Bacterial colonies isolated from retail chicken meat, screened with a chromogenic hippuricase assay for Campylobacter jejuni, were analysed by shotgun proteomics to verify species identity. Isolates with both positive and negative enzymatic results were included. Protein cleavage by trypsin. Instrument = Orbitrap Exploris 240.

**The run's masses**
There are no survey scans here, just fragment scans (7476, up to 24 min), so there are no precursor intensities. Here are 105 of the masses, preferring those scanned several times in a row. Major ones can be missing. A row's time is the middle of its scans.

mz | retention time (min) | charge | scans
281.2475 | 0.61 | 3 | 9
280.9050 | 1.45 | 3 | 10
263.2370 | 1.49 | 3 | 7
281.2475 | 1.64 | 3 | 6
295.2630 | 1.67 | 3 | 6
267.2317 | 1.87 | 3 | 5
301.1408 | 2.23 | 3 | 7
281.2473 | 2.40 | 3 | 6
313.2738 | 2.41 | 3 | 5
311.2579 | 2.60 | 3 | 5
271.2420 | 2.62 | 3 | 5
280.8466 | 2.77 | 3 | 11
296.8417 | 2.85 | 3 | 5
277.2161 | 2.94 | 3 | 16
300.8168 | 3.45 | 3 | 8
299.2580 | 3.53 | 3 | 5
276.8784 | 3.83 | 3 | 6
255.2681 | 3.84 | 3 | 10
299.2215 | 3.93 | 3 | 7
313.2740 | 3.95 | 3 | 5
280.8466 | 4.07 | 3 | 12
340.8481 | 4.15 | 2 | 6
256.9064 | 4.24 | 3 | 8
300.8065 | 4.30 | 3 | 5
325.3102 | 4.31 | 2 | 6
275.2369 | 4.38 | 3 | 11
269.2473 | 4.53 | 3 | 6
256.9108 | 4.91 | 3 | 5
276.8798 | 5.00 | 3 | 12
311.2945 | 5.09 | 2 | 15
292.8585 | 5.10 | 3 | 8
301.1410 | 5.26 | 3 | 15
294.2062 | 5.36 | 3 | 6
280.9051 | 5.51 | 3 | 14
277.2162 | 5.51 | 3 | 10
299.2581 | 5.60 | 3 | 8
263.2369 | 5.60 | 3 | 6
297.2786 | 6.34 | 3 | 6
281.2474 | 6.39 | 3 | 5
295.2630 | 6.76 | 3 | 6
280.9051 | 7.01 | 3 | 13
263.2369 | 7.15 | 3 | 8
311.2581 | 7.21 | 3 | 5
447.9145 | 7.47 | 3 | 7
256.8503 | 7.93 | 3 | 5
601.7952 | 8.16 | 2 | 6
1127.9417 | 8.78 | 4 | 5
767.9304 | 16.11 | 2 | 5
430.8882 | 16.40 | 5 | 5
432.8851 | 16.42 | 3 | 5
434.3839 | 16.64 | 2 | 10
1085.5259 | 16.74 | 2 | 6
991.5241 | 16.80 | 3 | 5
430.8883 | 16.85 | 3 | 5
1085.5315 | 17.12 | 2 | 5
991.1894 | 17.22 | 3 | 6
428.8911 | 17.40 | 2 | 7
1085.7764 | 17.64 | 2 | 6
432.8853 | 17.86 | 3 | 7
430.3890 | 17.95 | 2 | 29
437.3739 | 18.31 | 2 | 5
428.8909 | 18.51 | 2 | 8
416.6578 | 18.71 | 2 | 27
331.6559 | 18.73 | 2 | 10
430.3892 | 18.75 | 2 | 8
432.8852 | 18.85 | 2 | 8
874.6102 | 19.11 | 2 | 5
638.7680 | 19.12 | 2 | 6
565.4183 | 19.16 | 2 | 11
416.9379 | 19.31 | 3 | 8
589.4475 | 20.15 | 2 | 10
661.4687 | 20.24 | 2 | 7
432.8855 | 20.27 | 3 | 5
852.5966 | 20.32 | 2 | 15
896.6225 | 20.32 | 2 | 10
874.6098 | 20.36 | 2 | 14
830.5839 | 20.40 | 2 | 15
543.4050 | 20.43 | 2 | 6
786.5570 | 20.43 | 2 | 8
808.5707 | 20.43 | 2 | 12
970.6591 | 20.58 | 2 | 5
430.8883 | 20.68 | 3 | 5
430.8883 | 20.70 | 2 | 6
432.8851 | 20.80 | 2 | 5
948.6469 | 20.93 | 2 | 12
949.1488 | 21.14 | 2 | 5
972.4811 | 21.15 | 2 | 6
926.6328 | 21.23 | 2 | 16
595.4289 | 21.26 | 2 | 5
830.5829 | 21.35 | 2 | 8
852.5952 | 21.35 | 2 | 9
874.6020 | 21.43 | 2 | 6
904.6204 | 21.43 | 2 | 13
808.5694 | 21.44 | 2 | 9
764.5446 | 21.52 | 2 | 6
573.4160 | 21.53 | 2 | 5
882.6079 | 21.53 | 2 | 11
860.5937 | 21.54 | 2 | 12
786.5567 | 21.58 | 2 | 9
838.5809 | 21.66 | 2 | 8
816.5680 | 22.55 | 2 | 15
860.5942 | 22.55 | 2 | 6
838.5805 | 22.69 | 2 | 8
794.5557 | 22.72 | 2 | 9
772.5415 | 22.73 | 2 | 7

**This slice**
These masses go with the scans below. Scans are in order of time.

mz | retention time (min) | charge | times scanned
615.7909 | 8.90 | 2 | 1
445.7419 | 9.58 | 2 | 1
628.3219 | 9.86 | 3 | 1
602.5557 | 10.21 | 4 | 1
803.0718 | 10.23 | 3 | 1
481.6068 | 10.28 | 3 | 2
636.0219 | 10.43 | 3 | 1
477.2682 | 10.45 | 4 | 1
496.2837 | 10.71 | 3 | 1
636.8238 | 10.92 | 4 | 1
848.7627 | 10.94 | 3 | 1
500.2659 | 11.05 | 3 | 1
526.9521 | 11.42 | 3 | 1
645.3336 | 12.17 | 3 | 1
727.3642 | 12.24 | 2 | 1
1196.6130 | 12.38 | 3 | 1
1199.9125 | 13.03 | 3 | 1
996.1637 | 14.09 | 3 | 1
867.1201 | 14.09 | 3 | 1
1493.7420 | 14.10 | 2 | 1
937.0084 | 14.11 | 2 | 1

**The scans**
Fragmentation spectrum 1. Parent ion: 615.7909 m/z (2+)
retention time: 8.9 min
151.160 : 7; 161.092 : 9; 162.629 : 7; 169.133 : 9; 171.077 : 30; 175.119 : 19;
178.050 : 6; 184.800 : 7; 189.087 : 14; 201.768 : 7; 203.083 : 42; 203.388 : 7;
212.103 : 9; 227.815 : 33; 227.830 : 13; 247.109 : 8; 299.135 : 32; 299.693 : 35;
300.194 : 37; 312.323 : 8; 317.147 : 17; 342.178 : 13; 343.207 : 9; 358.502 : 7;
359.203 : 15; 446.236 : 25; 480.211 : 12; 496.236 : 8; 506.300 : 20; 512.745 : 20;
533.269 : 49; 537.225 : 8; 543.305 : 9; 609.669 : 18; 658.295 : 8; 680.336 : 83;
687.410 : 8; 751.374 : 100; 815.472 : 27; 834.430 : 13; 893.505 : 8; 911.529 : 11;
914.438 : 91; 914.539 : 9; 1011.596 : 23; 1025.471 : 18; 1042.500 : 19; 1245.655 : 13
Assigned peaks: y1 +R = 175.119, y3 +PS = 359.203, y4 +S = 446.236, y5 +S = 533.269, y6 +F = 680.336, y7 +A = 751.374, y8 +Y = 914.438, y9 +Q = 1042.500, b2 +ST = 189.087, b3 +Q = 317.147, b4 +Y = 480.211, y3-NH3 = 342.178, y9-NH3 = 1025.471, y9-H2O^2 = 512.745, b2-H2O = 171.077, b3-H2O = 299.135, a2 = 161.092
Shortlist: {"STQYAFSSPSR": "near certain, 99%"}

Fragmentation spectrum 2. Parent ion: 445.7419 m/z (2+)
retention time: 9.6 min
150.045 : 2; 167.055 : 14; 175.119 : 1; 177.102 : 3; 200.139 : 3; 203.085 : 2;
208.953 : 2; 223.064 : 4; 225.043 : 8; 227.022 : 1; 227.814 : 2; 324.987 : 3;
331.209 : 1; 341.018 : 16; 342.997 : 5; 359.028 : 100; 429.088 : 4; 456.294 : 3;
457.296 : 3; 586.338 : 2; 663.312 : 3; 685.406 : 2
Assigned peaks: y1 +R = 175.119, y5 = 663.312
Shortlist: {"VKEMVER": "toss-up, 40%"}

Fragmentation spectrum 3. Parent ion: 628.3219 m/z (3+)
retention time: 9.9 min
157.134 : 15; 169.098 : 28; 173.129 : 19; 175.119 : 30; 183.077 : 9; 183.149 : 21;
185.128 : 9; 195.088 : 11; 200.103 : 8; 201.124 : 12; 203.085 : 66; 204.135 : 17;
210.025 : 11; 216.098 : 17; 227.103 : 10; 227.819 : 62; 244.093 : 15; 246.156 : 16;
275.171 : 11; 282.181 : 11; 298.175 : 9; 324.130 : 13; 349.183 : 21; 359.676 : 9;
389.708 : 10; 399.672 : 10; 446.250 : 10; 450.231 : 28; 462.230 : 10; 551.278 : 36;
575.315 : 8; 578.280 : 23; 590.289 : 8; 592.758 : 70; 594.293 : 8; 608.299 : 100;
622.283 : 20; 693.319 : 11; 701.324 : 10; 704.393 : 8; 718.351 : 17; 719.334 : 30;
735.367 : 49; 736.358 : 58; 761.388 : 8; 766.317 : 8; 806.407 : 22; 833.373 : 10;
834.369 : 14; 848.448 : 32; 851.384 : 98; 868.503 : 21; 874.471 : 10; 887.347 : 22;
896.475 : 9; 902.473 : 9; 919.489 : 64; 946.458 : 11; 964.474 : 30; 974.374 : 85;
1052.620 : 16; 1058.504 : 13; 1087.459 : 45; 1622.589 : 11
Assigned peaks: y1 +R = 175.119, y3 +SS = 349.183, y4 +T = 450.231, y5 +T = 551.278, y6 +G = 608.299, y7 +Q = 736.358, y8 +D = 851.384, y9 +I = 964.474, b2 +SQ = 216.098, b5 +DKY = 622.283, b6 +I = 735.367, b7 +L = 848.448, b8 +A = 919.489, y6-H2O = 590.289, y7-NH3 = 719.334, y8-H2O = 833.373, y9-H2O = 946.458, b6-NH3^2 = 359.676, int LA-CO = 157.134, int LA = 185.128, int QD = 244.093
Shortlist: {"SQDKYILAIDQGTTSSR": "near certain, 99%"}

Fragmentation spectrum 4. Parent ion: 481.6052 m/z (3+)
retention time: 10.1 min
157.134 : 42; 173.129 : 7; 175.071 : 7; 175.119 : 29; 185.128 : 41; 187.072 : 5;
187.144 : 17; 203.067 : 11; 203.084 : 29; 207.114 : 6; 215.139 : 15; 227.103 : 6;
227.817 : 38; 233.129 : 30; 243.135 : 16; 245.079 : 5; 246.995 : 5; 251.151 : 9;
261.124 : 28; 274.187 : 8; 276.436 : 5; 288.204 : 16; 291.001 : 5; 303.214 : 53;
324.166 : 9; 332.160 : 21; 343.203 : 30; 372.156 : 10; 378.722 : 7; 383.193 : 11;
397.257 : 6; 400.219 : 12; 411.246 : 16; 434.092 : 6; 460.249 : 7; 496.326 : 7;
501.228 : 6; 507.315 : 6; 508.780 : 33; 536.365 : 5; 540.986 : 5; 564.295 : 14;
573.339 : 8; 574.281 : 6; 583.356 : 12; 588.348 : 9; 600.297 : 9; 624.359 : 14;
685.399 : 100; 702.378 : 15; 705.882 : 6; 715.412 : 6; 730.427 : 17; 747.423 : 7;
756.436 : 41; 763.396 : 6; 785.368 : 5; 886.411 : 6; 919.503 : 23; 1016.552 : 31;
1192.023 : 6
Assigned peaks: y1 +R = 175.119, y2 +K = 303.214, y5 +GLD = 588.348, y6 +P = 685.399, y6^2 = 343.203, y7 +A = 756.436, y7^2 = 378.722, y8 +Y = 919.503, y8^2 = 460.249, y9 +P = 1016.552, y9^2 = 508.780, b2 +LA = 185.128, y10-H2O^2 = 564.295, a2 = 157.134, int IE-CO = 215.139, int EP = 227.103, int PY-CO = 233.129, int IE = 243.135, int PY = 261.124, int PYA = 332.160, int PGLD = 383.193
Shortlist: {"LAIEPYAPGLDKR": "near certain, 99%"}

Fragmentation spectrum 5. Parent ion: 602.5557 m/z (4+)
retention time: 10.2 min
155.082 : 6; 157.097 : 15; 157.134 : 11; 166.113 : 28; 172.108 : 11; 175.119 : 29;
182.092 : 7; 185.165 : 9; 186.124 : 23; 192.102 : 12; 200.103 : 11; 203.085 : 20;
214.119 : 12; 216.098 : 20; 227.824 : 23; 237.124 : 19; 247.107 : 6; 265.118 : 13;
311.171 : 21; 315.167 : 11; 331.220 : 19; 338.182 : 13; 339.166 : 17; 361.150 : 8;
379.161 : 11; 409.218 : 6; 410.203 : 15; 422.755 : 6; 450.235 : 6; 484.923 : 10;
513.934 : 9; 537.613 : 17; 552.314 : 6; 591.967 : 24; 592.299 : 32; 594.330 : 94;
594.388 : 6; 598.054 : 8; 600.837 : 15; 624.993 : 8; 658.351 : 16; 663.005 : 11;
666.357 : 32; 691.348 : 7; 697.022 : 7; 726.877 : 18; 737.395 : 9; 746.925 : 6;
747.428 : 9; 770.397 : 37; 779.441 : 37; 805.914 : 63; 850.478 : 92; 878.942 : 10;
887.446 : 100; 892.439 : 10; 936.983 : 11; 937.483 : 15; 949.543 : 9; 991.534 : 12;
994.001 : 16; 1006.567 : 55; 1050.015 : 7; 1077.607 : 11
Assigned peaks: y1 +R = 175.119, y2 +R = 331.220, y2^2 = 166.113, y7^2 = 422.755, y10^2 +QVE = 600.837, y11^2 +D = 658.351, y12^2 +H = 726.877, y12^3 = 484.923, y13^2 +S = 770.397, y13^3 = 513.934, y14^2 +A = 805.914, y14^3 = 537.613, y15^2 +Y = 887.446, y15^3 = 591.967, y16^2 +V = 936.983, y16^3 = 624.993, y17^2 +N = 994.001, y17^3 = 663.005, b2 +GV = 157.097, precursor-H2O^4 = 598.054, int TNV = 315.167, int YTN-H2O = 361.150, int YTN = 379.161, y15^3 13C = 592.299, y16^2 13C = 937.483
Shortlist: {"GVYTNVYASHDQVETIIADRR": "near certain, 99%"}

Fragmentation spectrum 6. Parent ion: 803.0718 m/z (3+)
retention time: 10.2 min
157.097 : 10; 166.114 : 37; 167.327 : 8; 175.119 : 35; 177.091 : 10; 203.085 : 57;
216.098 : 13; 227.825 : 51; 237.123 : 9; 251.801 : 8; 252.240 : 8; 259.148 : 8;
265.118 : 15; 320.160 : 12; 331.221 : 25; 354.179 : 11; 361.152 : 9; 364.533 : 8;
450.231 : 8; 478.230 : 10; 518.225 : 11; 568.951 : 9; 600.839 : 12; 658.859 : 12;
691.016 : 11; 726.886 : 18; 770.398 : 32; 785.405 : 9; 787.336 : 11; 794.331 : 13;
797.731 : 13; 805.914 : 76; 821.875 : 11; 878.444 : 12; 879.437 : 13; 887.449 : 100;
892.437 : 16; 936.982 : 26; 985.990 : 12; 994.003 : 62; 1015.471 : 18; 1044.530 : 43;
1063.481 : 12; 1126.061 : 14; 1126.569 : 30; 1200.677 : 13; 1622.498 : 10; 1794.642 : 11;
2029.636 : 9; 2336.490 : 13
Same neutral mass as scan 5, in a different charge state and at about the same time. Shared peaks include that scan's y2^2, y10^2, y12^2, y13^2, y14^2, y15^2, y16^2 and y17^2.
Assigned peaks: y1 +R = 175.119, y2 +R = 331.221, y2^2 = 166.114, y4^2 +AD = 259.148, y10 = 1200.677, y10^2 = 600.839, y12^2 +HD = 726.886, y13^2 +S = 770.398, y14^2 +A = 805.914, y15^2 +Y = 887.449, y16^2 +V = 936.982, y17^2 +N = 994.003, y18^2 +T = 1044.530, y19^2 +Y = 1126.061, b2 +GV = 157.097, b3 +Y = 320.160, y15-H2O^2 = 878.444, b5-NH3 = 518.225, int TN = 216.098, int YT-CO = 237.123, int YT = 265.118, int VYTN = 478.230, y19^2 13C = 1126.569
Shortlist: {"GVYTNVYASHDQVETIIADRR": "near certain, 99%"}

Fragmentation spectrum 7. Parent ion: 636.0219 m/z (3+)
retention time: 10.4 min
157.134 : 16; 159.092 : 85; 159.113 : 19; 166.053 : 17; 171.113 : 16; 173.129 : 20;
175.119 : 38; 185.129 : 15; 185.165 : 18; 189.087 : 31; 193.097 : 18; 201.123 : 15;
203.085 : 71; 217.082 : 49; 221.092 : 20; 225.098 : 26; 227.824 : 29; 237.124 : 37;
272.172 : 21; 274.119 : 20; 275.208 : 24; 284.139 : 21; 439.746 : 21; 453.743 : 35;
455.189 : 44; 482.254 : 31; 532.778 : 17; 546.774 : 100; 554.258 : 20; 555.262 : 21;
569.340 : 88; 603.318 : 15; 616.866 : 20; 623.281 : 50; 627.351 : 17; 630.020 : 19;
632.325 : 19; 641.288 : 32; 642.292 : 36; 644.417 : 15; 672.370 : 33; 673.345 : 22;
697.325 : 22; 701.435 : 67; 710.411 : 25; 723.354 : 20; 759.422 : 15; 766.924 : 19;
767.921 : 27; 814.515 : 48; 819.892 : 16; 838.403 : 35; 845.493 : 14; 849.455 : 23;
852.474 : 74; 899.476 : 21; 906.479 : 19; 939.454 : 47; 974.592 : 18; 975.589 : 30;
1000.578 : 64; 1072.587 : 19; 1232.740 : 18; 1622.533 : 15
Assigned peaks: y1 +R = 175.119, y7 = 701.435, y8 +I = 814.515, y10 +GE = 1000.578, y16^2 = 845.493, b2 +DT = 217.082, b6 = 672.370, b8 +PH = 906.479, b8^2 = 453.743, b9^2 +G = 482.254, b10^2 +E = 546.774, b11^2 +I = 603.318, b13-H2O^2 = 673.345, a2 = 189.087, precursor-H2O^3 = 630.020
Shortlist: {"DTSLRVPHGEIGTVIGVR": "very likely, 90%"}

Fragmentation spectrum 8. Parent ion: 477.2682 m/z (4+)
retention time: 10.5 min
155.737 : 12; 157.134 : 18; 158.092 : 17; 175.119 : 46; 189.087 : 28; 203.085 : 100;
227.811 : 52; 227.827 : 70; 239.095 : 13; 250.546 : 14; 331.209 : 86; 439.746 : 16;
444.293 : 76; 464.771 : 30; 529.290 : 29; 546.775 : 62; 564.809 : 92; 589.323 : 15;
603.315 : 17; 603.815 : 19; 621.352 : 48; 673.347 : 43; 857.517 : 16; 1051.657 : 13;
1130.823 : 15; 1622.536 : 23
Same neutral mass as scan 7, in a different charge state and at about the same time. Recurring here: that scan's b10^2, b11^2 and y1.
Assigned peaks: y1 +R = 175.119, y3 +GV = 331.209, y4 +I = 444.293, b10^2 = 546.775, b11^2 +I = 603.315, y1-NH3 = 158.092, b13-H2O^2 = 673.347, a2 = 189.087, b11^2 13C = 603.815
Shortlist: {"DTSLRVPHGEIGTVIGVR": "very likely, 90%"}

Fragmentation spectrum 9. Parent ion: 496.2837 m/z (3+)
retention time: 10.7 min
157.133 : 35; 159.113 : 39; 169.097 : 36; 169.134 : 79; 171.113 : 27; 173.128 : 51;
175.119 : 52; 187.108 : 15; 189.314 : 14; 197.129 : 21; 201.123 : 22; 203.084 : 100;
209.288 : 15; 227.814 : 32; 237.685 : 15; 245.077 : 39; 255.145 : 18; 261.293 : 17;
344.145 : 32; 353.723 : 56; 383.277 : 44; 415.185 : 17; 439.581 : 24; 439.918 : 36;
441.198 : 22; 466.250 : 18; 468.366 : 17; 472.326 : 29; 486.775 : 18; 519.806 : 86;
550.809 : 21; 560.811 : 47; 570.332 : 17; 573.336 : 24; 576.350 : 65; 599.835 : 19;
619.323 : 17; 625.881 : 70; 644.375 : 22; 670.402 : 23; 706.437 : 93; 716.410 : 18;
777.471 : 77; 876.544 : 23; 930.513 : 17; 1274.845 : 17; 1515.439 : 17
Assigned peaks: y1 +R = 175.119, y4 +ALL = 472.326, y6 +PH = 706.437, y6^2 = 353.723, y7 +A = 777.471, y8 +V = 876.544, y10^2 +DE = 560.811, y12^3 +PV = 439.581, b2 +GL = 171.113, y3-H2O = 383.277, int VDE = 344.145, int DEVA = 415.185, int PVDE = 441.198, y12^3 13C = 439.918
Shortlist: {"GLPVDEVAPHALLR": "near certain, 99%"}

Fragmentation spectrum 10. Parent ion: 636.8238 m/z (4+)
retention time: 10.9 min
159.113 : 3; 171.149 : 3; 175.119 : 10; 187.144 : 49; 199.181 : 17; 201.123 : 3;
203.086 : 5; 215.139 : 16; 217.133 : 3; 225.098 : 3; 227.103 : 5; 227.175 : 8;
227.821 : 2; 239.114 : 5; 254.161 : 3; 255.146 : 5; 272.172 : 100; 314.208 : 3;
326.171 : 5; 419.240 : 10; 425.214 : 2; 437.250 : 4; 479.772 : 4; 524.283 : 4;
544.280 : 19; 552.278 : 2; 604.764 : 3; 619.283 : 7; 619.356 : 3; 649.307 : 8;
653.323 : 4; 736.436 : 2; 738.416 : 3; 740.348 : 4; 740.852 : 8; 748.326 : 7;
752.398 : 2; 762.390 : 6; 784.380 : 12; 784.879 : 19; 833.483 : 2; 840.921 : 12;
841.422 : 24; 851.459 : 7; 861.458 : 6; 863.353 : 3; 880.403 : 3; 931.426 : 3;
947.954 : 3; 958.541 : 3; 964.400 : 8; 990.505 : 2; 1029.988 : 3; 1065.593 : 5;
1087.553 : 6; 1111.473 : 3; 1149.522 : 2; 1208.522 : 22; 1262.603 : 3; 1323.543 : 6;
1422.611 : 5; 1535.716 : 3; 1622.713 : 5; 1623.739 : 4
Assigned peaks: y1 +R = 175.119, y2 +P = 272.172, y12^2 = 740.348, b2 +TL = 215.139, b3 +V = 314.208, b7 = 738.416, b10 +IVD = 1065.593, y2-H2O = 254.161, y2-NH3 = 255.146, b8-H2O = 833.483, a2 = 187.144, int VTHS = 425.214, int VVTH = 437.250, int PYSRD = 619.283
Shortlist: {"TLVVTHSIVDPFTDEPYSRDPR": "very likely, 90%"}

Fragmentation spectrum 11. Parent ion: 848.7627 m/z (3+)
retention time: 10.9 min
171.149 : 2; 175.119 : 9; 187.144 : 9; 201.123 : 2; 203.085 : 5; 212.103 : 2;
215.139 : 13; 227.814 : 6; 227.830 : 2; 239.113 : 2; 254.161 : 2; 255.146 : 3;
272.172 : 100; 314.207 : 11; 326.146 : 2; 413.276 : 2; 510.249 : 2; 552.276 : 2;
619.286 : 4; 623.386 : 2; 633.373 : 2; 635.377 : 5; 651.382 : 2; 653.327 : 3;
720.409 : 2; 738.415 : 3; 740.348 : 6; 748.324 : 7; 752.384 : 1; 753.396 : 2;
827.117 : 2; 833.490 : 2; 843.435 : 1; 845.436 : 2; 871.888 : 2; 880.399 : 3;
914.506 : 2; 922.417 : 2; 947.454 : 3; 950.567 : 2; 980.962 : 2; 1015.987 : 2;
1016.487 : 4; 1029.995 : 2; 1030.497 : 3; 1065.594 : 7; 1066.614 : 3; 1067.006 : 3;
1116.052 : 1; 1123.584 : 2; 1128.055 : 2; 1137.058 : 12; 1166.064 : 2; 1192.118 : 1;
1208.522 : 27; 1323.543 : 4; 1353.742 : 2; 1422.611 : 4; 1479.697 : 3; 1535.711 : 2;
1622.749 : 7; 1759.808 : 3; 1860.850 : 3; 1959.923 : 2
The same neutral mass as scan 10, in a different charge state and at about the same time. Shared peaks include that scan's b2, b3, b7, b10, y1, y2 and y12^2.
Assigned peaks: y1 +R = 175.119, y2 +P = 272.172, y8^2 = 510.249, y12 = 1479.697, y12^2 = 740.348, y16^2 = 947.454, y17^2 +H = 1015.987, b2 +TL = 215.139, b3 +V = 314.207, b4 +V = 413.276, b6 +TH = 651.382, b7 +S = 738.415, b9 +IV = 950.567, b10 +D = 1065.594, b20^2 = 1137.058, y2-H2O = 254.161, y2-NH3 = 255.146, b6-H2O = 633.373, b7-H2O = 720.409, b8-H2O = 833.490, b20-H2O^2 = 1128.055, a2 = 187.144, a6 = 623.386, int VT = 201.123, int TH = 239.113, int THS = 326.146, int PYSRD = 619.286, y17^2 13C = 1016.487
Shortlist: {"TLVVTHSIVDPFTDEPYSRDPR": "near certain, 99%"}

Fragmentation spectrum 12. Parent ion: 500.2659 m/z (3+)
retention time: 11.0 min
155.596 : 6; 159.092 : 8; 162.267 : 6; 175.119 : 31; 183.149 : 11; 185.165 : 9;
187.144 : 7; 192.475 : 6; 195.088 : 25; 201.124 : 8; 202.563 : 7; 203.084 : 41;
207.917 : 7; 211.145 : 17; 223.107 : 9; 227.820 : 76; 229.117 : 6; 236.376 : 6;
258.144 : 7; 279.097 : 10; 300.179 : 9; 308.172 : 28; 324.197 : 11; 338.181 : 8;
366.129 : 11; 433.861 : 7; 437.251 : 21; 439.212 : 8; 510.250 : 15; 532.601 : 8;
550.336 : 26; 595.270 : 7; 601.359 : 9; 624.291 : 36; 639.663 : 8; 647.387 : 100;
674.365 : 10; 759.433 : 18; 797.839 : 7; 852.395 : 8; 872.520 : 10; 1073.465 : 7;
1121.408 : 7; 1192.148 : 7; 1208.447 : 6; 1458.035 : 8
Assigned peaks: y1 +R = 175.119, y2 +Y = 338.181, y3 +V = 437.251, y4 +L = 550.336, y5 +P = 647.387, y5^2 = 324.197, b2 +GH = 195.088, b3 +L = 308.172, b4 +M = 439.212, b5 +A = 510.250, b6 +N = 624.291, b8 +ID = 852.395, int PL-CO = 183.149, int ID-CO = 201.124, int MA = 203.084, int PL = 211.145, int ID = 229.117
Shortlist: {"GHLMANIDPLVYR": "near certain, 99%"}

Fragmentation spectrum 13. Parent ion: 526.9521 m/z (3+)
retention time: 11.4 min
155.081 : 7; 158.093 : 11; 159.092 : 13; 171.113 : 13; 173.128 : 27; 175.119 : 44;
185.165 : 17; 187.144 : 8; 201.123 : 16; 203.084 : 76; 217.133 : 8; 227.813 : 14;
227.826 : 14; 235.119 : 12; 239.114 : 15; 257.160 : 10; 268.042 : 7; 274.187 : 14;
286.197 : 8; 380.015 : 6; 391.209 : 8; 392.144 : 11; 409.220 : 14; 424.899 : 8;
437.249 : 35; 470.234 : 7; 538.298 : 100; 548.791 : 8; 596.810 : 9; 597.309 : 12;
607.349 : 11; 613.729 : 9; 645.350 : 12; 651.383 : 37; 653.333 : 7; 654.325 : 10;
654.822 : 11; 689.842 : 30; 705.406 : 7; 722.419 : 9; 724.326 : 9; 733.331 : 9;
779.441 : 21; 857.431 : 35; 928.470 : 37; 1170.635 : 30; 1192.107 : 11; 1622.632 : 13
Assigned peaks: y1 +R = 175.119, y2 +V = 274.187, y3 +Y = 437.249, y4 +T = 538.298, y5 +L = 651.383, y6 +A = 722.419, y7 +G = 779.441, y10 +PFF = 1170.635, b2 +VA = 171.113, b4 +TH = 409.220, b8 = 857.431, b9 +A = 928.470, y1-NH3 = 158.093, y2-NH3 = 257.160, y11-H2O^2 = 645.350, b4-H2O = 391.209, int HP = 235.119, int TH = 239.114
Shortlist: {"VATHPFFGALTYVR": "near certain, 99%"}

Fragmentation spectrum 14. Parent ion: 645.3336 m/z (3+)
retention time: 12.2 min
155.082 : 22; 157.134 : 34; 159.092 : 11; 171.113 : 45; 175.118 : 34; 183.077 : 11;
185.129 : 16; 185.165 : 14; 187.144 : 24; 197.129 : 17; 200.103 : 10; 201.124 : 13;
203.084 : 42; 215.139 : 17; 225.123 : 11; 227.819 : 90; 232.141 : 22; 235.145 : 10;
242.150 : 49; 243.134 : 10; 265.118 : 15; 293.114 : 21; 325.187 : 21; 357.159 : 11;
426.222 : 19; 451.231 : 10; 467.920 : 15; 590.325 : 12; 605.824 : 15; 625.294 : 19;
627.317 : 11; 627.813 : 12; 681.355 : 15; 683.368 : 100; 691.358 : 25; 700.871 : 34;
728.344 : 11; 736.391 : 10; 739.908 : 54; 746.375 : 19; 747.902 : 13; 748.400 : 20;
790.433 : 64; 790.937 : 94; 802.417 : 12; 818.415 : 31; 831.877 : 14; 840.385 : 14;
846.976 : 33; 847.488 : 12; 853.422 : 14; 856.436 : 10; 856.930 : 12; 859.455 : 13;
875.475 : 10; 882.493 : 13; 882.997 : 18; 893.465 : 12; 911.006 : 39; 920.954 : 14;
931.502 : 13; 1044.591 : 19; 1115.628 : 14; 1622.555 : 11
Assigned peaks: y1 +R = 175.118, y5 = 681.355, y6 +H = 818.415, y7 +L = 931.502, y8 +L = 1044.591, y9 +A = 1115.628, y12^2 +PGM = 700.871, y13^2 +A = 736.391, b2 +GI = 171.113, b12^2 = 627.317, b12^2 13C = 627.813
Shortlist: {"GIYEAPGMALLHITYER": "near certain, 99%"}

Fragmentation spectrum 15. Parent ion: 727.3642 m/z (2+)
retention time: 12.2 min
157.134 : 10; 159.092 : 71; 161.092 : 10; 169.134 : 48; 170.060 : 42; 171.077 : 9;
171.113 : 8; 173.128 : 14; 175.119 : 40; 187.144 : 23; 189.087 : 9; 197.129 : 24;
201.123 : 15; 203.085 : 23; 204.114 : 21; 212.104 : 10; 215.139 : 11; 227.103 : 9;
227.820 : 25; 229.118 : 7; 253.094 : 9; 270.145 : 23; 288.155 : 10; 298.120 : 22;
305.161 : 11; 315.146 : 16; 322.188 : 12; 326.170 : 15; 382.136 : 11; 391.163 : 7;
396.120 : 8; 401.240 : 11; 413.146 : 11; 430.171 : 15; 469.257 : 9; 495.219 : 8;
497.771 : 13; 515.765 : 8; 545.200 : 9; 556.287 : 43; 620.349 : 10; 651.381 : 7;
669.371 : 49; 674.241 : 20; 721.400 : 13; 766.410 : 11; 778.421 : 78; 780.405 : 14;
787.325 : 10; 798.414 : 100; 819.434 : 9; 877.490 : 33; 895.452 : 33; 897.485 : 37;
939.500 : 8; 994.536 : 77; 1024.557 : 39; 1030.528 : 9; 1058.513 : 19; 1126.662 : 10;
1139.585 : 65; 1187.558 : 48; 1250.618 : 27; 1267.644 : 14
Assigned peaks: y1 +R = 175.119, y2 +F = 322.188, y5 +GQL = 620.349, y6 +T = 721.400, y7 +G = 778.421, y8 +V = 877.490, y9 +F = 1024.557, y10 +D = 1139.585, y11 +Q = 1267.644, b2 +WQ = 315.146, b3 +D = 430.171, y2-NH3 = 305.161, y11-NH3 = 1250.618, b2-NH3 = 298.120, b3-NH3 = 413.146, int QDF = 391.163, imm W = 159.092
Shortlist: {"WQDFVGTGQLFR": "near certain, 99%"}

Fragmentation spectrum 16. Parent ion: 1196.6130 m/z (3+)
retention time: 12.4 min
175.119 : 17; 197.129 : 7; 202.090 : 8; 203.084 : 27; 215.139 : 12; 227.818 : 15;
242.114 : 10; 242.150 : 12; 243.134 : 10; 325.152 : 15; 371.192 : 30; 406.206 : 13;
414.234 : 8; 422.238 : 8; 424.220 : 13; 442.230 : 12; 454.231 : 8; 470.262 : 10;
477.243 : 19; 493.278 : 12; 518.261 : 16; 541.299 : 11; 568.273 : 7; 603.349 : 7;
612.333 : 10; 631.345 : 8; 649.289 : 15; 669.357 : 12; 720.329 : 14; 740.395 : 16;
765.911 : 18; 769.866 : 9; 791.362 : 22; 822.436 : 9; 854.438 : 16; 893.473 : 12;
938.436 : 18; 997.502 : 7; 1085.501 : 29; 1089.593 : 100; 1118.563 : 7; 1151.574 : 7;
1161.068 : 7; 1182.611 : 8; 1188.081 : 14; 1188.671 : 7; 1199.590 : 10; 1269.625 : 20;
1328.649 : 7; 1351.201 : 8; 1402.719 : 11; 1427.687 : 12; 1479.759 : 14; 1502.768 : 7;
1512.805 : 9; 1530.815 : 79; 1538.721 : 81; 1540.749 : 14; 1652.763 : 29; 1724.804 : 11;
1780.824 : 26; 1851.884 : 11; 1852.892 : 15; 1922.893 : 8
Assigned peaks: y4 = 422.238, y5 +A = 493.278, y8 +ETV = 822.436, y9 +A = 893.473, y11 +PV = 1089.593, y12 +V = 1188.671, y16 = 1530.815, y16^2 = 765.911, b2 +IE = 243.134, b3 +Q = 371.192, b4 +F = 518.261, b5 +L = 631.345, y16-H2O = 1512.805, a2 = 215.139, a5 = 603.349, int PGS = 242.114, int PGSTV = 442.230
Shortlist: {"IEQFLSQNTYTAEKFTGVPGSTVPVAETVAGFAK": "very likely, 90%"}

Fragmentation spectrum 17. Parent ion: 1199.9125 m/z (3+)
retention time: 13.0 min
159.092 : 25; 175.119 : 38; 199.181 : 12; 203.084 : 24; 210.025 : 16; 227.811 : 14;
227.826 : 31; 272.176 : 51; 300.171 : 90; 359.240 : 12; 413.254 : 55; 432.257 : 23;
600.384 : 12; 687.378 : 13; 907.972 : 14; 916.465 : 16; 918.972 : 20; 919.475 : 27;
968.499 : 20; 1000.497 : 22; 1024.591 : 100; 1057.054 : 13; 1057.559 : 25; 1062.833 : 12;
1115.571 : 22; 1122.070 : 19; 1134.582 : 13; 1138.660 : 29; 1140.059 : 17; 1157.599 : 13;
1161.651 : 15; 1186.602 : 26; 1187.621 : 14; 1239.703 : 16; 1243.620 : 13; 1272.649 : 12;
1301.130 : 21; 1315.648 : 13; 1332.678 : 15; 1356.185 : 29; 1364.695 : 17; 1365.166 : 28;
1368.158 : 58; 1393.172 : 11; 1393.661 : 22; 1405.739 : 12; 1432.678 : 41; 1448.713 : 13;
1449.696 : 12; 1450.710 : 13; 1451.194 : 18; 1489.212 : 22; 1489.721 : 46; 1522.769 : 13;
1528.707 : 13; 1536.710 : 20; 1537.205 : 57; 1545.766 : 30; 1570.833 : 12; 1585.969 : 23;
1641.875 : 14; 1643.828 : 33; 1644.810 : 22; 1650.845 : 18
Assigned peaks: y1 +R = 175.119, y3 +AI = 359.240, y6 +AAV = 600.384, y10 = 1024.591, y11 +H = 1161.651, y17^2 = 918.972, y18^2 +Y = 1000.497, y19^2 +I = 1057.054, y25^2 = 1393.172, y28^2 +GDD = 1536.710, b2 +WL = 300.171, b3 +L = 413.254, a2 = 272.176, imm W = 159.092, y17^2 13C = 919.475, y19^2 13C = 1057.559, y28^2 13C = 1537.205
Shortlist: {"WLLIGDDGQNDEEIYGEFVENHPNNVAAVAIR": "likely, 65%", "WLLIGDDGQNDEELYGEFVENHPNNVAAVAIR": "long shot, 25%"}
The I/L forms fit the peaks equally well.

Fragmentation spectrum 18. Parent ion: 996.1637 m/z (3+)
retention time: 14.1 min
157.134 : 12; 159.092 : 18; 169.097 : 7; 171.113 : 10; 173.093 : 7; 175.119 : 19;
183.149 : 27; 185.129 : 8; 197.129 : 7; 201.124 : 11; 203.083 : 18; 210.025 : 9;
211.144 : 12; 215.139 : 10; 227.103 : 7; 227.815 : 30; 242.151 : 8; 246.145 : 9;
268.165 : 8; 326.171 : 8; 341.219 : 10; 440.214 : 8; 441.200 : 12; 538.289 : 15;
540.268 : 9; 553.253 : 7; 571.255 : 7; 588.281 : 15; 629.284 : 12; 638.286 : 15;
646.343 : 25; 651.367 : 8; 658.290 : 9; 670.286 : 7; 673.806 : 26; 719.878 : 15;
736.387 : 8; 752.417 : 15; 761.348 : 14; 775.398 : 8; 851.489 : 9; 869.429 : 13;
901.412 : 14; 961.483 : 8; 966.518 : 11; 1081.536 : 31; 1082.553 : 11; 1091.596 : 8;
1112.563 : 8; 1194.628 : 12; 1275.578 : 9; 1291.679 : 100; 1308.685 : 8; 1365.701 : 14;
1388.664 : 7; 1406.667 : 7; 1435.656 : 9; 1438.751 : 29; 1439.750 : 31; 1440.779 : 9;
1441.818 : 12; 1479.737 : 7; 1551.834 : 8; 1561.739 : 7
Assigned peaks: y4 = 538.289, y5 +I = 651.367, y6 +T = 752.417, y7 +V = 851.489, y8 +D = 966.518, y9 +D = 1081.536, y10 +I = 1194.628, y11 +P = 1291.679, y11^2 = 646.343, y12 +F = 1438.751, y12^2 = 719.878, y13 +I = 1551.834, b2 +AT = 173.093, b6 = 588.281, b9 +SPE = 901.412, b15 = 1435.656, b3-H2O = 268.165, b5-NH3 = 440.214, b6-NH3 = 571.255, b7-NH3 = 658.290, b13-H2O = 1275.578, int AI-CO = 157.134, int IG = 171.113, int PI-CO = 183.149, int AI = 185.129, int TI-H2O = 197.129, int VT = 201.124, int PI = 211.144, int TI = 215.139, int PE = 227.103, int PID = 326.171, int PIDD = 441.200, int PIDDV = 540.268, y12 13C = 1439.750
Shortlist: {"ATIGNMSPEFGSTAAIFPIDDVTIDYLK": "very likely, 90%"}

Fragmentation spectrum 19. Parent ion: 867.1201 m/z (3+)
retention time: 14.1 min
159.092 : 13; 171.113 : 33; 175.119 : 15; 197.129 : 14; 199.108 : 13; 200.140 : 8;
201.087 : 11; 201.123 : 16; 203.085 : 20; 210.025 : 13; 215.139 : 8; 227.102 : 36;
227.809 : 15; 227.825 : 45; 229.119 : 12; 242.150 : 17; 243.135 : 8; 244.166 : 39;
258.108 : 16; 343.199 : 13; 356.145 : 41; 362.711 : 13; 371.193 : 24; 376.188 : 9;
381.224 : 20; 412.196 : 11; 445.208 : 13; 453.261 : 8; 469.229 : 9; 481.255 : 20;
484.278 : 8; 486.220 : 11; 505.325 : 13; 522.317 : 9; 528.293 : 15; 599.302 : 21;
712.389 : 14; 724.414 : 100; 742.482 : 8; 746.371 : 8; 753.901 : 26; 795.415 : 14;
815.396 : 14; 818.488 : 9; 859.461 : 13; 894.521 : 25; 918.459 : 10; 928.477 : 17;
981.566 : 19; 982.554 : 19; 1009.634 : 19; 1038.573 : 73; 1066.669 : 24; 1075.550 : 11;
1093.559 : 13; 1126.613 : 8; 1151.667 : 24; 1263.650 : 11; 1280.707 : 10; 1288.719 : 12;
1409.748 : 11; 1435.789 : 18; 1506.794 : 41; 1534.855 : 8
Assigned peaks: y2 +PK = 244.166, y3 +H = 381.224, y4 +F = 528.293, y6 +PV = 724.414, y6^2 = 362.711, y8 +GL = 894.521, y10 +GS = 1038.573, y11 +L = 1151.667, y12 +E = 1280.707, y13 +E = 1409.748, y14 +P = 1506.794, y14^2 = 753.901, b2 +LG = 171.113, b3 +A = 242.150, b4 +E = 371.193, b5 +L = 484.278, b6 +D = 599.302, b7 +L = 712.389, b8 +F = 859.461, b10 +SF = 1093.559, b9-H2O = 928.477, b10-H2O = 1075.550, a4 = 343.199, int PV = 197.129, int PE-CO = 199.108, int AE = 201.087, int LD-CO = 201.123, int EL-CO = 215.139, int PE = 227.102, int LD = 229.119, int EL = 243.135, int GAE = 258.108, int PEE = 356.145, int DLF = 376.188, int PEEL = 469.229, int PVFH = 481.255
Shortlist: {"LGAELDLFSFPEELGSGLPVFHPK": "near certain, 99%"}

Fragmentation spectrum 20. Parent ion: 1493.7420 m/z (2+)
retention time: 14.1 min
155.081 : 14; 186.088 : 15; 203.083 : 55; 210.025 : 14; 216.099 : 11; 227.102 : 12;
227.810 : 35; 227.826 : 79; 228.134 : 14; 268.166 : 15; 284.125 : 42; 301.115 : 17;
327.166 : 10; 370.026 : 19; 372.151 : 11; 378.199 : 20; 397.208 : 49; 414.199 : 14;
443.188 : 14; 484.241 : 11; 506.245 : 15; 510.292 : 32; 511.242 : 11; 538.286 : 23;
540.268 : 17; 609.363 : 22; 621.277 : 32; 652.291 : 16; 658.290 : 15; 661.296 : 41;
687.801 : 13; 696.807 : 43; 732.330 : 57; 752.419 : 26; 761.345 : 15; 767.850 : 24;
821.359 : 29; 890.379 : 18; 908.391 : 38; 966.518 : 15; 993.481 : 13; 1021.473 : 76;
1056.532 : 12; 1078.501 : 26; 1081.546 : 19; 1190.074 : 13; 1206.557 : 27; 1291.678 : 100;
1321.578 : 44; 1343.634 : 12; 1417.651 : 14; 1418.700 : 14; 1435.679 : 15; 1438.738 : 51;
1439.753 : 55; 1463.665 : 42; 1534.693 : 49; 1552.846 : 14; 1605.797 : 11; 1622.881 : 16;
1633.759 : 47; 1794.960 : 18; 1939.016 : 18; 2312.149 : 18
Same neutral mass as scan 18, at another charge and at about the same time. Recurring here: scan 18's b15, y4, y6, y8, y9, y11 and y12.
Assigned peaks: y4 = 538.286, y6 +TI = 752.419, y8 +DV = 966.518, y9 +D = 1081.546, y11 +PI = 1291.678, y12 +F = 1438.738, y14 +AI = 1622.881, y16 +TA = 1794.960, y18 +GS = 1939.016, y21 +PEF = 2312.149, b15 = 1435.679, b2-H2O = 155.081, b3-H2O = 268.166, b7-NH3 = 658.290, b15-H2O = 1417.651, int PIDDV = 540.268, y12 13C = 1439.753
Shortlist: {"ATIGNMSPEFGSTAAIFPIDDVTIDYLK": "very likely, 90%"}

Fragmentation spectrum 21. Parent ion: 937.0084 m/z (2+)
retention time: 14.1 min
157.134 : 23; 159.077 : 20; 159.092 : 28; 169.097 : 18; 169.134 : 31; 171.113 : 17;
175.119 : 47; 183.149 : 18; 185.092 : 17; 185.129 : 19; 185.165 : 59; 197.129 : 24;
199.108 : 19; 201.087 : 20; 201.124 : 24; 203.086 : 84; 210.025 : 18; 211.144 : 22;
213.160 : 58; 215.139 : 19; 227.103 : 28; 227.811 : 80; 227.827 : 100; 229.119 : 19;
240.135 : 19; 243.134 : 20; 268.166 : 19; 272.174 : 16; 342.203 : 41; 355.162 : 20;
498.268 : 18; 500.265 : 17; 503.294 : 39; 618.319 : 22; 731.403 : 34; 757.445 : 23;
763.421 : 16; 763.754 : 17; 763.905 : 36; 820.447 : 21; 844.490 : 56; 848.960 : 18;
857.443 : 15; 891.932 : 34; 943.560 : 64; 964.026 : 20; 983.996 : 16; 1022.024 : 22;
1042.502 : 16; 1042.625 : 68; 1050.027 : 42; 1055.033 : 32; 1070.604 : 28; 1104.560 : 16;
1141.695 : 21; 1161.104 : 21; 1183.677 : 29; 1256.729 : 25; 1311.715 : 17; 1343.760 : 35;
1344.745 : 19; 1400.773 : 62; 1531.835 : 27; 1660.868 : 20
Assigned peaks: y1 +R = 175.119, y4 +NIT = 503.294, y5 +D = 618.319, y6 +L = 731.403, y7 +L = 844.490, y8 +V = 943.560, y9 +V = 1042.625, y10 +V = 1141.695, y11 +D = 1256.729, y12 +S = 1343.760, y13 +G = 1400.773, y14 +M = 1531.835, y15 +E = 1660.868, b2 +LV = 213.160, b3 +E = 342.203, a2 = 185.165
Shortlist: {"LVEMGSDVVVLLDNITR": "near certain, 99%"}

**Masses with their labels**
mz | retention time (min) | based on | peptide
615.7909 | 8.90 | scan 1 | STQYAFSSPSR
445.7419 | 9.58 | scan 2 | VKEMVER (only a guess)
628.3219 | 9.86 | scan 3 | SQDKYILAIDQGTTSSR
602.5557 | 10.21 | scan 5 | GVYTNVYASHDQVETIIADRR
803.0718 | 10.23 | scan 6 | GVYTNVYASHDQVETIIADRR
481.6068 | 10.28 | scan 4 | LAIEPYAPGLDKR
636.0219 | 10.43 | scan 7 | DTSLRVPHGEIGTVIGVR
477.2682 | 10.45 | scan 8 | DTSLRVPHGEIGTVIGVR
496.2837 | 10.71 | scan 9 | GLPVDEVAPHALLR
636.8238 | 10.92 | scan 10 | TLVVTHSIVDPFTDEPYSRDPR
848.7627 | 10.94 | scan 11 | TLVVTHSIVDPFTDEPYSRDPR
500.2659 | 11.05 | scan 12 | GHLMANIDPLVYR
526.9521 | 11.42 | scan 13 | VATHPFFGALTYVR
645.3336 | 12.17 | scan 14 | GIYEAPGMALLHITYER
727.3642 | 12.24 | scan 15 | WQDFVGTGQLFR
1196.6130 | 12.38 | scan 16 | IEQFLSQNTYTAEKFTGVPGSTVPVAETVAGFAK
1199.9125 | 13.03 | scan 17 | WLLIGDDGQNDEEIYGEFVENHPNNVAAVAIR (I or L uncertain)
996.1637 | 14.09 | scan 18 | ATIGNMSPEFGSTAAIFPIDDVTIDYLK
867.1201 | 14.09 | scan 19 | LGAELDLFSFPEELGSGLPVFHPK
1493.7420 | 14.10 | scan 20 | ATIGNMSPEFGSTAAIFPIDDVTIDYLK
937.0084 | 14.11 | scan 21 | LVEMGSDVVVLLDNITR